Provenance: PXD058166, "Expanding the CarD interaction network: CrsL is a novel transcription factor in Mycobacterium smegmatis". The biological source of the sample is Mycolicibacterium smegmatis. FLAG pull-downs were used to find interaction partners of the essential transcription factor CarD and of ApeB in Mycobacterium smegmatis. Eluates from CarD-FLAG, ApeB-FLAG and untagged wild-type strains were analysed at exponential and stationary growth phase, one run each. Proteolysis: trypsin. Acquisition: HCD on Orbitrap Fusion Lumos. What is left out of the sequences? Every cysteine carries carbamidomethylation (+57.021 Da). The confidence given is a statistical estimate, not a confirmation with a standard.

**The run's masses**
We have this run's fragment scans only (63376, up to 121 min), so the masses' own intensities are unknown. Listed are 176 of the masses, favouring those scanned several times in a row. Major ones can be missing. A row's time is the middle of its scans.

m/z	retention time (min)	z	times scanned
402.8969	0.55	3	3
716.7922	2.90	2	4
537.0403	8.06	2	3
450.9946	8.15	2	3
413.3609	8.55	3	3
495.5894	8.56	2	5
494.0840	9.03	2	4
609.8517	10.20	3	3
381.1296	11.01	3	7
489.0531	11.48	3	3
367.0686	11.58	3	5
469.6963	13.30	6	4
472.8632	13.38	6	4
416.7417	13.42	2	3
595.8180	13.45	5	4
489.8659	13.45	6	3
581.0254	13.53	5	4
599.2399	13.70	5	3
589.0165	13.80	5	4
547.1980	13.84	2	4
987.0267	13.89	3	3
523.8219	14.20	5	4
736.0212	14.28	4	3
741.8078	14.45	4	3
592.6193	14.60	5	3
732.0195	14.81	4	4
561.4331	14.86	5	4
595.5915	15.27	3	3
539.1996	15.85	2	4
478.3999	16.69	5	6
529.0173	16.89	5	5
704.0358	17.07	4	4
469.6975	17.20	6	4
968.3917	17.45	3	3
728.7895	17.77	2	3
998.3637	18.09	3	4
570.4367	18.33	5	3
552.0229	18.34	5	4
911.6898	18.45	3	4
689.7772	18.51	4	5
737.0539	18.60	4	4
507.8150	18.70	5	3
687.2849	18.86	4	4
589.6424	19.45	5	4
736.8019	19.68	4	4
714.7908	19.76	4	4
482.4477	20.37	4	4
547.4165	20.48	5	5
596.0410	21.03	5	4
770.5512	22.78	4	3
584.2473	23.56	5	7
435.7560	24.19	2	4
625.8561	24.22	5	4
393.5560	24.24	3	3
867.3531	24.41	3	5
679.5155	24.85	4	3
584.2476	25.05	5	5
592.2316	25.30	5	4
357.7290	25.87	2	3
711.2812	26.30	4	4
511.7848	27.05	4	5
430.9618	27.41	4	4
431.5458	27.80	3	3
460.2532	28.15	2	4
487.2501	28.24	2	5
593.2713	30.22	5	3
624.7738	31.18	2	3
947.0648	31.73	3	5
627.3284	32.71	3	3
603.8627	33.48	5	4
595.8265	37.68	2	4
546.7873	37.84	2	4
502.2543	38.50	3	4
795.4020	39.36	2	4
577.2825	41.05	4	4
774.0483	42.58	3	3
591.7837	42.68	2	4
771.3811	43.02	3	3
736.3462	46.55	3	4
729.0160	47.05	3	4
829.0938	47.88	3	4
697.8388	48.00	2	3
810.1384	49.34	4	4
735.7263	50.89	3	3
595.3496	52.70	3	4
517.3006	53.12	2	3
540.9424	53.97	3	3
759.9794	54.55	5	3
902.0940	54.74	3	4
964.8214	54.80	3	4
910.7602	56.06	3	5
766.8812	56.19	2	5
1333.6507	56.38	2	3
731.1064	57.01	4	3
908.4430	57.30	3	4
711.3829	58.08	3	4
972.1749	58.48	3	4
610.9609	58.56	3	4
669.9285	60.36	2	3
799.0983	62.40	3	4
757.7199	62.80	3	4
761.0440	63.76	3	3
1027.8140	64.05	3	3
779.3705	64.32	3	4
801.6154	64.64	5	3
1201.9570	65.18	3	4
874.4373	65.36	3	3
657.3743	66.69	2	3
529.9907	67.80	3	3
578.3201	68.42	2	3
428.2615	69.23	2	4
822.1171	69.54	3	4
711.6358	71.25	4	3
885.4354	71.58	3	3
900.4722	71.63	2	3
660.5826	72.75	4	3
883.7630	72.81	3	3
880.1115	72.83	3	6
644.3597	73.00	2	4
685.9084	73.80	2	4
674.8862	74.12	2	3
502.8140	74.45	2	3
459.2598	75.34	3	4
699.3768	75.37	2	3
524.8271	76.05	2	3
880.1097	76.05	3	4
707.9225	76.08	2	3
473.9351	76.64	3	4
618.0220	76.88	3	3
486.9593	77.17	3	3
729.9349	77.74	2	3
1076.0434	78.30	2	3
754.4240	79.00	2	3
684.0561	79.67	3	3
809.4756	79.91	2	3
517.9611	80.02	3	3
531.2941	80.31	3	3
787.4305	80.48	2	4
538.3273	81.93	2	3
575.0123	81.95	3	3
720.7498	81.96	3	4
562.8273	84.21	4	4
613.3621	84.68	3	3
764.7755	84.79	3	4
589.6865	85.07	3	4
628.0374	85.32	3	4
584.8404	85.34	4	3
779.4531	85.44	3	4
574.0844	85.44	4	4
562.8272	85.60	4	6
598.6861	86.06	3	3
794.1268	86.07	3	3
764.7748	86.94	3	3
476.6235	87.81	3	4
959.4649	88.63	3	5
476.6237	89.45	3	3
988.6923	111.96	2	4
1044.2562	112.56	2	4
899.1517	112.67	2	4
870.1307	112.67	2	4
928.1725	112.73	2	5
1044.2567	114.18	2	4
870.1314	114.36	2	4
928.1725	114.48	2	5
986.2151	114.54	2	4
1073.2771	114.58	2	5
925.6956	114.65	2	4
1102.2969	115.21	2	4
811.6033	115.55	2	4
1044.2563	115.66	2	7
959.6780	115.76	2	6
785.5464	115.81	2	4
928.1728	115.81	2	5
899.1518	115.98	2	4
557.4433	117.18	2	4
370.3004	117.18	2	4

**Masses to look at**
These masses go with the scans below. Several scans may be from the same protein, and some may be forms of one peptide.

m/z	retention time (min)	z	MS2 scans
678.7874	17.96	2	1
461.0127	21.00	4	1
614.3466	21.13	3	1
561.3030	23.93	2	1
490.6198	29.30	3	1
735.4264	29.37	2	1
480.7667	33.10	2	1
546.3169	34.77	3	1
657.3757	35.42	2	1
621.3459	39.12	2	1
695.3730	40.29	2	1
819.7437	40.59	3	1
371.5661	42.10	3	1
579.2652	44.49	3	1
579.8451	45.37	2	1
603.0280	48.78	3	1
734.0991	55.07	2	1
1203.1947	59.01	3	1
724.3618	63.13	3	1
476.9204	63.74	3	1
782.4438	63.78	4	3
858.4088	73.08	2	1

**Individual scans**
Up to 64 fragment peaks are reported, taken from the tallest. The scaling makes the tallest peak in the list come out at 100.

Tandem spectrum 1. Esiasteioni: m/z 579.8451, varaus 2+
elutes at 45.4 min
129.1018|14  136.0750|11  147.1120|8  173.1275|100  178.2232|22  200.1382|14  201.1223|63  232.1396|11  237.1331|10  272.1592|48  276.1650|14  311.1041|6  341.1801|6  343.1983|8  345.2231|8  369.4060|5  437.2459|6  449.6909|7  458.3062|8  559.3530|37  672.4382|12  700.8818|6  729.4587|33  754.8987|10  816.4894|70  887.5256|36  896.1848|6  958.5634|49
Fragment matches: 173.1275 is a(2), 201.1223 is b(2), 232.1396 is y(2), 272.1592 is b(3), 343.1983 is b(4), 345.2231 is y(3), 458.3062 is y(4), 559.3530 is y(5), 672.4382 is y(6), 729.4587 is y(7), 816.4894 is y(8), 887.5256 is y(9), 958.5634 is y(10)
Best hit: SLAASGITLLGR
Confidence in the match: very high, 99%

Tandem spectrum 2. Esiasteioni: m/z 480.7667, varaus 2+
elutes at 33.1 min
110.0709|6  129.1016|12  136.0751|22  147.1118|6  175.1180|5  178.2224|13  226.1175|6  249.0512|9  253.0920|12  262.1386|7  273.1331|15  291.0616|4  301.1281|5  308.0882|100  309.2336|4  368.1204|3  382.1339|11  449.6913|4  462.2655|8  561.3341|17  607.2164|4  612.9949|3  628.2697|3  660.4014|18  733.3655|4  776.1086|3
Fragment matches: 175.1180 is y(1), 273.1331 is a(2), 301.1281 is b(2), 462.2655 is y(4), 561.3341 is y(5), 660.4014 is y(6)
Best hit: NWVVTVSR
Confidence in the match: high, 85%
Other possibilities: something unlisted (very low, 15%)

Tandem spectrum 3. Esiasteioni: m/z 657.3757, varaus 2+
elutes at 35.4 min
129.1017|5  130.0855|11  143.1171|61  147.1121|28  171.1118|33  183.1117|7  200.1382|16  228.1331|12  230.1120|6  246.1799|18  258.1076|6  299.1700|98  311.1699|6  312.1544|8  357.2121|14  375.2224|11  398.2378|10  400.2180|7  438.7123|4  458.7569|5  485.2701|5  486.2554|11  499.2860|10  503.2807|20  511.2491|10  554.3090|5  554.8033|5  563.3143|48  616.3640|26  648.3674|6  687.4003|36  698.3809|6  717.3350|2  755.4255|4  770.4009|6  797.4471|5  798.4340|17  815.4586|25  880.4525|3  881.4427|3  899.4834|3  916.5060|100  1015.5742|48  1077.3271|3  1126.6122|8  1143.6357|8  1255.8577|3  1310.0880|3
Fragment matches: 129.1017 is y(1)-H2O, 130.0855 is y(1)-NH3, 143.1171 is a(2), 147.1121 is y(1), 171.1118 is b(2), 200.1382 is internal-QV-CO, 228.1331 is internal-QV, 230.1120 is internal-TQ, 246.1799 is y(2), 258.1076 is internal-QE, 299.1700 is b(3), 357.2121 is y(3)-H2O, 375.2224 is y(3), 398.2378 is b(4), 400.2180 is internal-VTQA, 458.7569 is y(8)++, 485.2701 is y(4)-H2O, 486.2554 is y(4)-NH3, 499.2860 is b(5), 503.2807 is y(4), 563.3143 is y(10)-H2O++, 616.3640 is y(5), 648.3674 is parent-H2O++, 687.4003 is y(6), 698.3809 is b(7), 797.4471 is y(7)-H2O, 798.4340 is y(7)-NH3, 815.4586 is y(7), 899.4834 is y(8)-NH3, 916.5060 is y(8), 1015.5742 is y(9), 1126.6122 is y(10)-NH3, 1143.6357 is y(10)
Best hit: GIQVTQAIQEVK
Confidence in the match: very high, 99%

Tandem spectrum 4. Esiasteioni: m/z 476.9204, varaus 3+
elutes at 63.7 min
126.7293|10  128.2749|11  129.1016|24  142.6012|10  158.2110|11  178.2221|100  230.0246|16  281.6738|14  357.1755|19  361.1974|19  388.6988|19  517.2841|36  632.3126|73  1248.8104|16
Fragment matches: 357.1755 is internal-LNE, 361.1974 is y(2), 517.2841 is y(4), 632.3126 is y(5)
Best hit: LDILNEVDGVWR
Confidence in the match: high, 90%

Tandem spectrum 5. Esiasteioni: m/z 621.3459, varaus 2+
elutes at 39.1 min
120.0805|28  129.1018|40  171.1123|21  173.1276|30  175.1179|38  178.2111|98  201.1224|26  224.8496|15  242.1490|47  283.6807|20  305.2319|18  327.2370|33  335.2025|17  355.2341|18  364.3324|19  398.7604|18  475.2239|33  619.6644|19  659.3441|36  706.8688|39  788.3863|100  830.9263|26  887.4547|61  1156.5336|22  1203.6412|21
Fragment matches: 171.1123 is b(2), 175.1179 is y(1), 242.1490 is b(3), 327.2370 is a(4), 355.2341 is b(4), 475.2239 is y(5), 659.3441 is y(7), 788.3863 is y(8), 887.4547 is y(9)
Best hit: IGALVEAIGGGER
Confidence in the match: very high, 99%

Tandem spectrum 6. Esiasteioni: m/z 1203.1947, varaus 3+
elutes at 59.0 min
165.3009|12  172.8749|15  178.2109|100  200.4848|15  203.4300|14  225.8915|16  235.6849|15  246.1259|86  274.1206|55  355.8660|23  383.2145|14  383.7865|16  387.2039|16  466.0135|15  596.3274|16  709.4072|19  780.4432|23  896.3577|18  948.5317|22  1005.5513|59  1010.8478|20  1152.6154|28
Fragment matches: 246.1259 is a(2), 274.1206 is b(2), 383.2145 is y(3), 387.2039 is b(3), 596.3274 is y(5), 709.4072 is y(6), 780.4432 is y(7), 948.5317 is y(9), 1005.5513 is y(10), 1152.6154 is y(11)
Best hit: CILCACCTTSCPVYWSEGSYFGPAAIVNAHR
Confidence in the match: high, 90%

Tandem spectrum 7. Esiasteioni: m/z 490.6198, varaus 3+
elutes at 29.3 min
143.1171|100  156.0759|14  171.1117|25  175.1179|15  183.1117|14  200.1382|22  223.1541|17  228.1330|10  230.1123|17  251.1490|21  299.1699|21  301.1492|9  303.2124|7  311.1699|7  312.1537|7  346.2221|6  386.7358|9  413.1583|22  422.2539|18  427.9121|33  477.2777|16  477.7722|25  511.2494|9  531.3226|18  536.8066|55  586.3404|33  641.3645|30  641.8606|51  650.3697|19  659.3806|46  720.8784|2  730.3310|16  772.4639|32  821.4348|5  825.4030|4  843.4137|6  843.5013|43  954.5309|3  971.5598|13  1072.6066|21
Compared with scan 3, this peptide measures about 156.10 Da heavier. Shared peaks include that scan's b(2) and b(3). Moved by the same mass: scan 3's y(1) to 303.2124 (y(2) here), y(3) to 531.3226 (y(4) here), y(4) to 659.3806 (y(5) here), y(5) to 772.4639 (y(6) here), y(6) to 843.5013 (y(7) here).
Fragment matches: 143.1171 is a(2), 171.1117 is b(2), 175.1179 is y(1), 200.1382 is internal-QV-CO, 228.1330 is internal-QV, 230.1123 is internal-TQ, 299.1699 is b(3), 301.1492 is internal-TQA, 303.2124 is y(2), 386.7358 is y(6)++, 422.2539 is y(7)++, 477.2777 is y(8)-H2O++, 477.7722 is y(8)-NH3++, 531.3226 is y(4), 536.8066 is y(9)++, 586.3404 is y(10)++, 641.3645 is y(5)-H2O, 641.8606 is y(11)-NH3++, 650.3697 is y(11)++, 659.3806 is y(5), 772.4639 is y(6), 843.5013 is y(7), 954.5309 is y(8)-NH3, 971.5598 is y(8), 1072.6066 is y(9)
Best hit: GIQVTQAIQEVKR
Confidence in the match: very high, 99%
Likely interfering peptide: HLLGFPCH (2+), giving 156.0759 is y(1), 251.1490 is b(2), 413.1583 is y(3), 730.3310 is y(6), 825.4030 is b(7), 843.4137 is y(7)

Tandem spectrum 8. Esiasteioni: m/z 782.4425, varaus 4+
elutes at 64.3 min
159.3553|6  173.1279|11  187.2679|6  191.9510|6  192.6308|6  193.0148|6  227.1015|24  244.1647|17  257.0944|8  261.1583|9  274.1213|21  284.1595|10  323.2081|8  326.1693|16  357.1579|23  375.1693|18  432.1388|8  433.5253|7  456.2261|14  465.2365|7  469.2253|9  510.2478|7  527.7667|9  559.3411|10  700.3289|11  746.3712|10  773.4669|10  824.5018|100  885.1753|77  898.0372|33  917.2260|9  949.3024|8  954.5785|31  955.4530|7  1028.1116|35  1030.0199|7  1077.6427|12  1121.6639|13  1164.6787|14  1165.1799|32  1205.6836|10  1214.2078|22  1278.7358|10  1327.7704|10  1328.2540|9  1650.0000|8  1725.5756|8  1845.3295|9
Fragment matches: 227.1015 is internal-PE, 244.1647 is y(2), 261.1583 is internal-FI, 274.1213 is b(2), 323.2081 is internal-PPK, 326.1693 is internal-VPE, 357.1579 is b(3)-H2O, 375.1693 is b(3), 456.2261 is b(4)-H2O, 559.3411 is y(5), 700.3289 is b(6), 773.4669 is y(7), 824.5018 is y(15)++, 885.1753 is y(24)+++, 898.0372 is y(16)++, 954.5785 is y(17)++, 955.4530 is b(9)-H2O, 1028.1116 is y(18)++, 1077.6427 is y(19)++, 1164.6787 is y(21)++, 1165.1799 is y(21)++ 13C, 1214.2078 is y(22)++, 1278.7358 is y(23)++
Best hit: ICTVPEVSSVFIFPPKPKDVLTITLTPK
Confidence in the match: very high, 99%

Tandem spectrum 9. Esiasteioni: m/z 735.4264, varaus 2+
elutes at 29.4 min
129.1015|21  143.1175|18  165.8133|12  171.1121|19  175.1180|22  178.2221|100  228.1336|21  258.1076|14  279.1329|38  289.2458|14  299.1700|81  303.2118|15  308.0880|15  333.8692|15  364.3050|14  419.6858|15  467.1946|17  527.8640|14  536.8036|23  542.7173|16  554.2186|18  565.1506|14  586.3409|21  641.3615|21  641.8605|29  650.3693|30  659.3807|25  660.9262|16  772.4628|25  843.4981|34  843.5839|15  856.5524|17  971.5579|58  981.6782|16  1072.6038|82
Same neutral mass as scan 7, at another charge and at about the same time. The peaks in common include scan 7's y(5), y(6), y(7), y(8), y(9), y(9)++, y(10)++ and y(11)++.
Fragment matches: 143.1175 is a(2), 171.1121 is b(2), 175.1180 is y(1), 228.1336 is internal-QV, 258.1076 is internal-QE, 299.1700 is b(3), 303.2118 is y(2), 536.8036 is y(9)++, 586.3409 is y(10)++, 641.8605 is y(11)-NH3++, 650.3693 is y(11)++, 659.3807 is y(5), 772.4628 is y(6), 843.4981 is y(7), 971.5579 is y(8), 1072.6038 is y(9)
Best hit: GIQVTQAIQEVKR
Confidence in the match: very high, 99%

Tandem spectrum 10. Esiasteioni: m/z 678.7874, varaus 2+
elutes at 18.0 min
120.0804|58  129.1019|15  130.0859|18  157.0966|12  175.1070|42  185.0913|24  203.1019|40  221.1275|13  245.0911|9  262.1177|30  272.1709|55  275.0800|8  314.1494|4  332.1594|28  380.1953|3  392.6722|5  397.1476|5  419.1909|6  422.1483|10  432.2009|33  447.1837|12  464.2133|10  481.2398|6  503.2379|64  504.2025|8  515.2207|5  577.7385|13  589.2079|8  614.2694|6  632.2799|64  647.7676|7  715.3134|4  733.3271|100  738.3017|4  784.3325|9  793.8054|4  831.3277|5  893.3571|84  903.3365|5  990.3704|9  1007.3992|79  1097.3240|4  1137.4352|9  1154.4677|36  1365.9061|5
Fragment matches: 120.0804 is F immonium, 175.1070 is a(2), 185.0913 is b(2)-H2O, 203.1019 is b(2), 262.1177 is internal-FN, 272.1709 is y(2), 275.0800 is internal-NC, 332.1594 is b(3)-H2O, 422.1483 is internal-FNC, 432.2009 is y(3), 447.1837 is y(7)++, 464.2133 is b(4), 503.2379 is y(4), 504.2025 is y(8)++, 577.7385 is y(9)++, 614.2694 is y(5)-H2O, 632.2799 is y(5), 715.3134 is y(6)-H2O, 733.3271 is y(6), 893.3571 is y(7), 990.3704 is y(8)-NH3, 1007.3992 is y(8), 1137.4352 is y(9)-NH3, 1154.4677 is y(9)
Best hit: TTFNCTEACPR
Confidence in the match: very high, 99%

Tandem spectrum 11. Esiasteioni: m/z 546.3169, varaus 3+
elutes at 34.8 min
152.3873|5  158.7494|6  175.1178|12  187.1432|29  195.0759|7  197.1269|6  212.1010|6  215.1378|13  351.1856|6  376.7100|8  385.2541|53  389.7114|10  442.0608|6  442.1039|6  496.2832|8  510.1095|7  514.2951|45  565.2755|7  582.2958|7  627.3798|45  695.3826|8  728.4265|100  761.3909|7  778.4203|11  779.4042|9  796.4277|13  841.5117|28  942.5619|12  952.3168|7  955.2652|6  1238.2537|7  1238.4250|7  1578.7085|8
Fragment matches: 175.1178 is y(1), 187.1432 is internal-LT-CO, 195.0759 is b(2)-NH3, 197.1269 is internal-LT-H2O, 212.1010 is b(2), 215.1378 is internal-LT, 385.2541 is y(3), 389.7114 is b(7)-H2O++, 496.2832 is y(4)-H2O, 514.2951 is y(4), 565.2755 is b(5)-NH3, 582.2958 is b(5), 627.3798 is y(5), 695.3826 is b(6), 728.4265 is y(6), 778.4203 is b(7)-H2O, 779.4042 is b(7)-NH3, 796.4277 is b(7), 841.5117 is y(7), 942.5619 is y(8)
Best hit: NPNKQLTITIEPIR
Confidence in the match: very high, 99%

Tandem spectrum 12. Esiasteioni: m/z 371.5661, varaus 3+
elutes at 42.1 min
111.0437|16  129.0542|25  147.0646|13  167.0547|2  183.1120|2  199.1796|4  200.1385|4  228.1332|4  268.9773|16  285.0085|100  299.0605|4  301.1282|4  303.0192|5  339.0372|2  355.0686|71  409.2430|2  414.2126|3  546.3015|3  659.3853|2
Fragment matches: 199.1796 is a(2), 409.2430 is y(3), 546.3015 is y(4), 659.3853 is y(5)
Best hit: LLNLLHYVK
Confidence in the match: high, 90%

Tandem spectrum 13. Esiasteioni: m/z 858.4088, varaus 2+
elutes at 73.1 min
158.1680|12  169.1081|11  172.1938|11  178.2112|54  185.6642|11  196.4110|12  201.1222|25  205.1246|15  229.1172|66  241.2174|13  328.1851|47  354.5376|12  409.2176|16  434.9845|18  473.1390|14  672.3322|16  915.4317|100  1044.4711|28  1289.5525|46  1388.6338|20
Fragment matches: 201.1222 is a(2), 229.1172 is b(2), 328.1851 is b(3), 409.2176 is y(3), 672.3322 is b(6), 915.4317 is y(7), 1044.4711 is y(8), 1289.5525 is y(10), 1388.6338 is y(11)
Best hit: DLVVNMEPFFDAYR
Confidence in the match: high, 90%

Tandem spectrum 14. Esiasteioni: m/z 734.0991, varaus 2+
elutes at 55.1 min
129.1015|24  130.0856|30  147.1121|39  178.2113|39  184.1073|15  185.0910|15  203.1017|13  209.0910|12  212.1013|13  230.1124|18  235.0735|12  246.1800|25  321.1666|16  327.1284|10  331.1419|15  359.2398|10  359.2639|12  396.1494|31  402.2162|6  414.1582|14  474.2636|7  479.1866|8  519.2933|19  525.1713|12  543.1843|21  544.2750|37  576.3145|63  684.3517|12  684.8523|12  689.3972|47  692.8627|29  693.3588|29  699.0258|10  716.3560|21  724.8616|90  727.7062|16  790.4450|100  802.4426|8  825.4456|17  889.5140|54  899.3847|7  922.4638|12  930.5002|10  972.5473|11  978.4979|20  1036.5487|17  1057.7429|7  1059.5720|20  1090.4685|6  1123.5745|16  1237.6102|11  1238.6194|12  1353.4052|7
Fragment matches: none made
Best hit: no peptide assigned

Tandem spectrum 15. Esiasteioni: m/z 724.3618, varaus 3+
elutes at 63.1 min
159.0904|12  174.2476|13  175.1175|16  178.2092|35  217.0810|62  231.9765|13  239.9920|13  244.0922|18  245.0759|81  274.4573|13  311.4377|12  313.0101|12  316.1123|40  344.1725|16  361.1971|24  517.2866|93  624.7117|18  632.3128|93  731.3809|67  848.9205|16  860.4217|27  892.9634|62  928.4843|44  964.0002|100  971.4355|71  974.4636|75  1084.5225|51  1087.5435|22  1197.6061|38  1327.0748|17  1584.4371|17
Relative to scan 4, the neutral mass is about 742.32 Da heavier. Shared peaks include scan 4's y(2), y(4) and y(5).
Fragment matches: 159.0904 is W immonium, 175.1175 is y(1), 217.0810 is a(2), 244.0922 is internal-NE, 245.0759 is b(2), 316.1123 is b(3), 344.1725 is y(2)-NH3, 361.1971 is y(2), 517.2866 is y(4), 632.3128 is y(5), 731.3809 is y(6), 860.4217 is y(7), 892.9634 is y(15)++, 928.4843 is y(16)++, 964.0002 is y(17)++, 971.4355 is b(9), 974.4636 is y(8), 1084.5225 is b(10), 1087.5435 is y(9), 1197.6061 is b(11)
Best hit: DEAAAERLDILNEVDGVWR
Confidence in the match: very high, 99%

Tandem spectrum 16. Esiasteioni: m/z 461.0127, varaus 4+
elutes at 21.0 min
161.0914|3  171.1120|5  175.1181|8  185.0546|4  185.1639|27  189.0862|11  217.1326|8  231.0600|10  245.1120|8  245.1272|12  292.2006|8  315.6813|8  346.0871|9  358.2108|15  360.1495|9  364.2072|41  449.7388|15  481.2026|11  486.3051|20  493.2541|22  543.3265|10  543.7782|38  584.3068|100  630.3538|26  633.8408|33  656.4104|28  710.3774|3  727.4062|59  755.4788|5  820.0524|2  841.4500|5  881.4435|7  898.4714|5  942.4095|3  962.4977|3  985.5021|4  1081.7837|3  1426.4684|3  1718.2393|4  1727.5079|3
Fragment matches: 161.0914 is internal-TS-CO, 171.1120 is b(2), 175.1181 is y(1), 189.0862 is internal-TS, 217.1326 is internal-PF-CO, 245.1272 is internal-PF, 315.6813 is y(5)++, 358.2108 is internal-PFL, 360.1495 is internal-TSGN, 364.2072 is y(6)++, 449.7388 is y(8)++, 486.3051 is internal-KPFL, 493.2541 is y(9)++, 543.3265 is b(5), 543.7782 is y(10)++, 584.3068 is y(11)-H2O++, 630.3538 is y(5), 656.4104 is b(6), 710.3774 is y(6)-NH3, 727.4062 is y(6), 755.4788 is b(7), 841.4500 is y(7), 881.4435 is y(8)-NH3, 898.4714 is y(8), 985.5021 is y(9)
Best hit: AVKPFLVTSGNPPTKER
Confidence in the match: very high, 99%

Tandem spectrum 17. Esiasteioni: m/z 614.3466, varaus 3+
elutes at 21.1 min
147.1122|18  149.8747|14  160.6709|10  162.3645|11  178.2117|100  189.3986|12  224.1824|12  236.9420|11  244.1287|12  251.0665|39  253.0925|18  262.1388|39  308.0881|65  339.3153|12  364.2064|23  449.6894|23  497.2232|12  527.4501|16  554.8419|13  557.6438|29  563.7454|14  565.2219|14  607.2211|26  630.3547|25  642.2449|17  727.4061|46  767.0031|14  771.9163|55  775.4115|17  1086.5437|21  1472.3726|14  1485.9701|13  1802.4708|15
The same neutral mass as scan 16, at another charge and at about the same time. Recurring here: scan 16's y(5), y(6) and y(6)++.
Fragment matches: 364.2064 is y(6)++, 557.6438 is y(15)+++, 630.3547 is y(5), 727.4061 is y(6), 771.9163 is y(14)++, 1086.5437 is y(10)
Best hit: AVKPFLVTSGNPPTKER
Confidence in the match: high, 90%

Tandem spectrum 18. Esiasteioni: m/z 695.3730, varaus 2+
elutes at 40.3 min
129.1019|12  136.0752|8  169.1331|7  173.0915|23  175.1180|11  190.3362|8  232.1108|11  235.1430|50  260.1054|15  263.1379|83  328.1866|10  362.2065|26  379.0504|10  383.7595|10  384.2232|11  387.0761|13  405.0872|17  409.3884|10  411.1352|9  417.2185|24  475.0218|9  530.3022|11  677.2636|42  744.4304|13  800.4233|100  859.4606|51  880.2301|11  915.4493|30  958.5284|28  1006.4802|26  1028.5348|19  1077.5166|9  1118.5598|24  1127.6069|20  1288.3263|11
Fragment matches: 136.0752 is Y immonium, 175.1180 is y(1), 235.1430 is a(2), 263.1379 is b(2), 328.1866 is internal-VLD, 362.2065 is b(3), 800.4233 is y(7), 915.4493 is y(8), 1028.5348 is y(9), 1127.6069 is y(10)
Best hit: VYVLDPETGQIR
Confidence in the match: high, 90%
Likely interfering peptide: TAVCVDTILNQR (2+), giving 173.0915 is b(2), 417.2185 is y(3), 530.3022 is y(4), 744.4304 is y(6), 859.4606 is y(7), 958.5284 is y(8), 1118.5598 is y(9)

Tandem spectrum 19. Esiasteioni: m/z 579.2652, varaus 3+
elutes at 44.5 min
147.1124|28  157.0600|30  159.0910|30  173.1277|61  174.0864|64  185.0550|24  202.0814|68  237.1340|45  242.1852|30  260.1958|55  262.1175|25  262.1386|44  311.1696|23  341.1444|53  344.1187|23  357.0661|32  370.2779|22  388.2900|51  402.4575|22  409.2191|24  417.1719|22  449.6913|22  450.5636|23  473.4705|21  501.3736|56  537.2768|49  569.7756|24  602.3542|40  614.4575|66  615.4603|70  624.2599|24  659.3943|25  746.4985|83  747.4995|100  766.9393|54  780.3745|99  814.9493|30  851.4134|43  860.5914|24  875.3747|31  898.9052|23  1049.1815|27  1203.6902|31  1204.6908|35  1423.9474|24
Fragment matches: 159.0910 is W immonium, 262.1175 is b(2), 409.2191 is y(3), 537.2768 is y(4), 780.3745 is y(6), 851.4134 is y(7)
Best hit: FNPENPDAAGWQSFR
Confidence in the match: high, 90%

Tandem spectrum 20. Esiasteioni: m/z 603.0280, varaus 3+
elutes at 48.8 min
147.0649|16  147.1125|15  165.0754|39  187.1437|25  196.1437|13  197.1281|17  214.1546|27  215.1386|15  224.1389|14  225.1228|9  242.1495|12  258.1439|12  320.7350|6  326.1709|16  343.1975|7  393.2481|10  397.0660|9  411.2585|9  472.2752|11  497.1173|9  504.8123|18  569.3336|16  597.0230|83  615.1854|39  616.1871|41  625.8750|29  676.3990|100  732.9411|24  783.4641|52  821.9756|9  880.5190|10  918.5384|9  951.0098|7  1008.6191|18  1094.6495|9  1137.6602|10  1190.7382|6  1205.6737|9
Fragment matches: 147.1125 is y(1), 187.1437 is internal-LT-CO, 197.1281 is internal-PV, 214.1546 is a(2), 215.1386 is internal-LT, 224.1389 is b(2)-H2O, 225.1228 is b(2)-NH3, 242.1495 is b(2), 258.1439 is y(2)-H2O, 326.1709 is b(3)-NH3, 343.1975 is b(3), 472.2752 is y(4), 504.8123 is y(9)++, 569.3336 is y(10)++, 597.0230 is parent-H2O+++, 625.8750 is y(11)++, 676.3990 is y(12)++, 732.9411 is y(13)++, 783.4641 is y(14)++, 821.9756 is b(15)-H2O++, 1008.6191 is y(9), 1137.6602 is y(10)
Best hit: QLTITIEPIRGLPVEK
Confidence in the match: very high, 99%

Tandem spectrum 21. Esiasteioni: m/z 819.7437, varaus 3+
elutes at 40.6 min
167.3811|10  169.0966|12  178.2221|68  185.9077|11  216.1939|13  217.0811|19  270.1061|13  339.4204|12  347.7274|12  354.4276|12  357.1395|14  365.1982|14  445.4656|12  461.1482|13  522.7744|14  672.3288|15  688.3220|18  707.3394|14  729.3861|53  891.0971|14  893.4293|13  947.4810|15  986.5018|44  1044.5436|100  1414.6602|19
Fragment matches: 169.0966 is internal-AP, 270.1061 is internal-PGD, 357.1395 is internal-PGDS, 365.1982 is y(7)++, 522.7744 is y(10)++, 707.3394 is b(15)++, 729.3861 is y(7), 986.5018 is b(10), 1044.5436 is y(10)
Best hit: FVDATRAPGAPGDSAPAFPGELGTR
Confidence in the match: low, 60%
Other possibilities: something unlisted (low, 40%)

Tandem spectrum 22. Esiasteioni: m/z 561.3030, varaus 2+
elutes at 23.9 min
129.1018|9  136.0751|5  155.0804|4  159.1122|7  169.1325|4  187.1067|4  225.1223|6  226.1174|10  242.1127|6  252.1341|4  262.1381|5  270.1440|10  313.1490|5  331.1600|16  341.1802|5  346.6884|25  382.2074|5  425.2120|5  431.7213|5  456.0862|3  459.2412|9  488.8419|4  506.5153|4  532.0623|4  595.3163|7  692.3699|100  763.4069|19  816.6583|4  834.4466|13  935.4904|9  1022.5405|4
Fragment matches: none made
Best hit: unassigned

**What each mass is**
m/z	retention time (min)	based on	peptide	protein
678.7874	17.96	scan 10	TTFNCTEACPR	sdhB
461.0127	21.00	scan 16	AVKPFLVTSGNPPTKER	sdhB
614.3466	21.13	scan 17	AVKPFLVTSGNPPTKER	sdhB
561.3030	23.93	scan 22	not assigned	-
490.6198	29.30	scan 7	GIQVTQAIQEVKR	sdhB
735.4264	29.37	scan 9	GIQVTQAIQEVKR	sdhB
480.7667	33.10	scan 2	NWVVTVSR	Pyrrolo-quinoline quinone repeat domain-containing protein (I7FYI9)
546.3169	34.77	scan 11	NPNKQLTITIEPIR	sdhB
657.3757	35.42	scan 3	GIQVTQAIQEVK	sdhB
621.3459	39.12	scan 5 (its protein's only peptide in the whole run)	IGALVEAIGGGER	rip1 (rests on one peptide)
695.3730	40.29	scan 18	VYVLDPETGQIR	Pyrrolo-quinoline quinone repeat domain-containing protein (I7FYI9)
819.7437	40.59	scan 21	FVDATRAPGAPGDSAPAFPGELGTR (uncertain)	Pyrrolo-quinoline quinone repeat domain-containing protein (I7FYI9), if the peptide is right
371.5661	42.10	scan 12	LLNLLHYVK	sdhB
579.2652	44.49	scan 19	FNPENPDAAGWQSFR	sdhB
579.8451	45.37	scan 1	SLAASGITLLGR	Flavin-containing monooxygenase FMO (I7FGZ2)
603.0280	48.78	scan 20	QLTITIEPIRGLPVEK	sdhB
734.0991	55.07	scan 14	not assigned	-
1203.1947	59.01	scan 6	CILCACCTTSCPVYWSEGSYFGPAAIVNAHR	sdhB
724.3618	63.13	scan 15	DEAAAERLDILNEVDGVWR	sdhB
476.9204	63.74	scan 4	LDILNEVDGVWR	sdhB
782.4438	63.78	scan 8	ICTVPEVSSVFIFPPKPKDVLTITLTPK	-
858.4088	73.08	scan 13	DLVVNMEPFFDAYR	sdhB

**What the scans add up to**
- Scans 2 and 18: 2 peptides of Pyrrolo-quinoline quinone repeat domain-containing protein (MSMEI_1604, I7FYI9). These scans cover residues 413-420 and 431-442 of its 625 residues. Scan 21 may belong here too.
- Scans 3, 4, 6, 7, 9, 10, 11, 12, 13, 15, 16, 17, 19 and 20: 12 peptides of succinate dehydrogenase (sdhB, I7G4J1). These scans cover residues 33-47, 56-64, 108-158, 174-204, 211-229 and 232-255 of its 261 residues.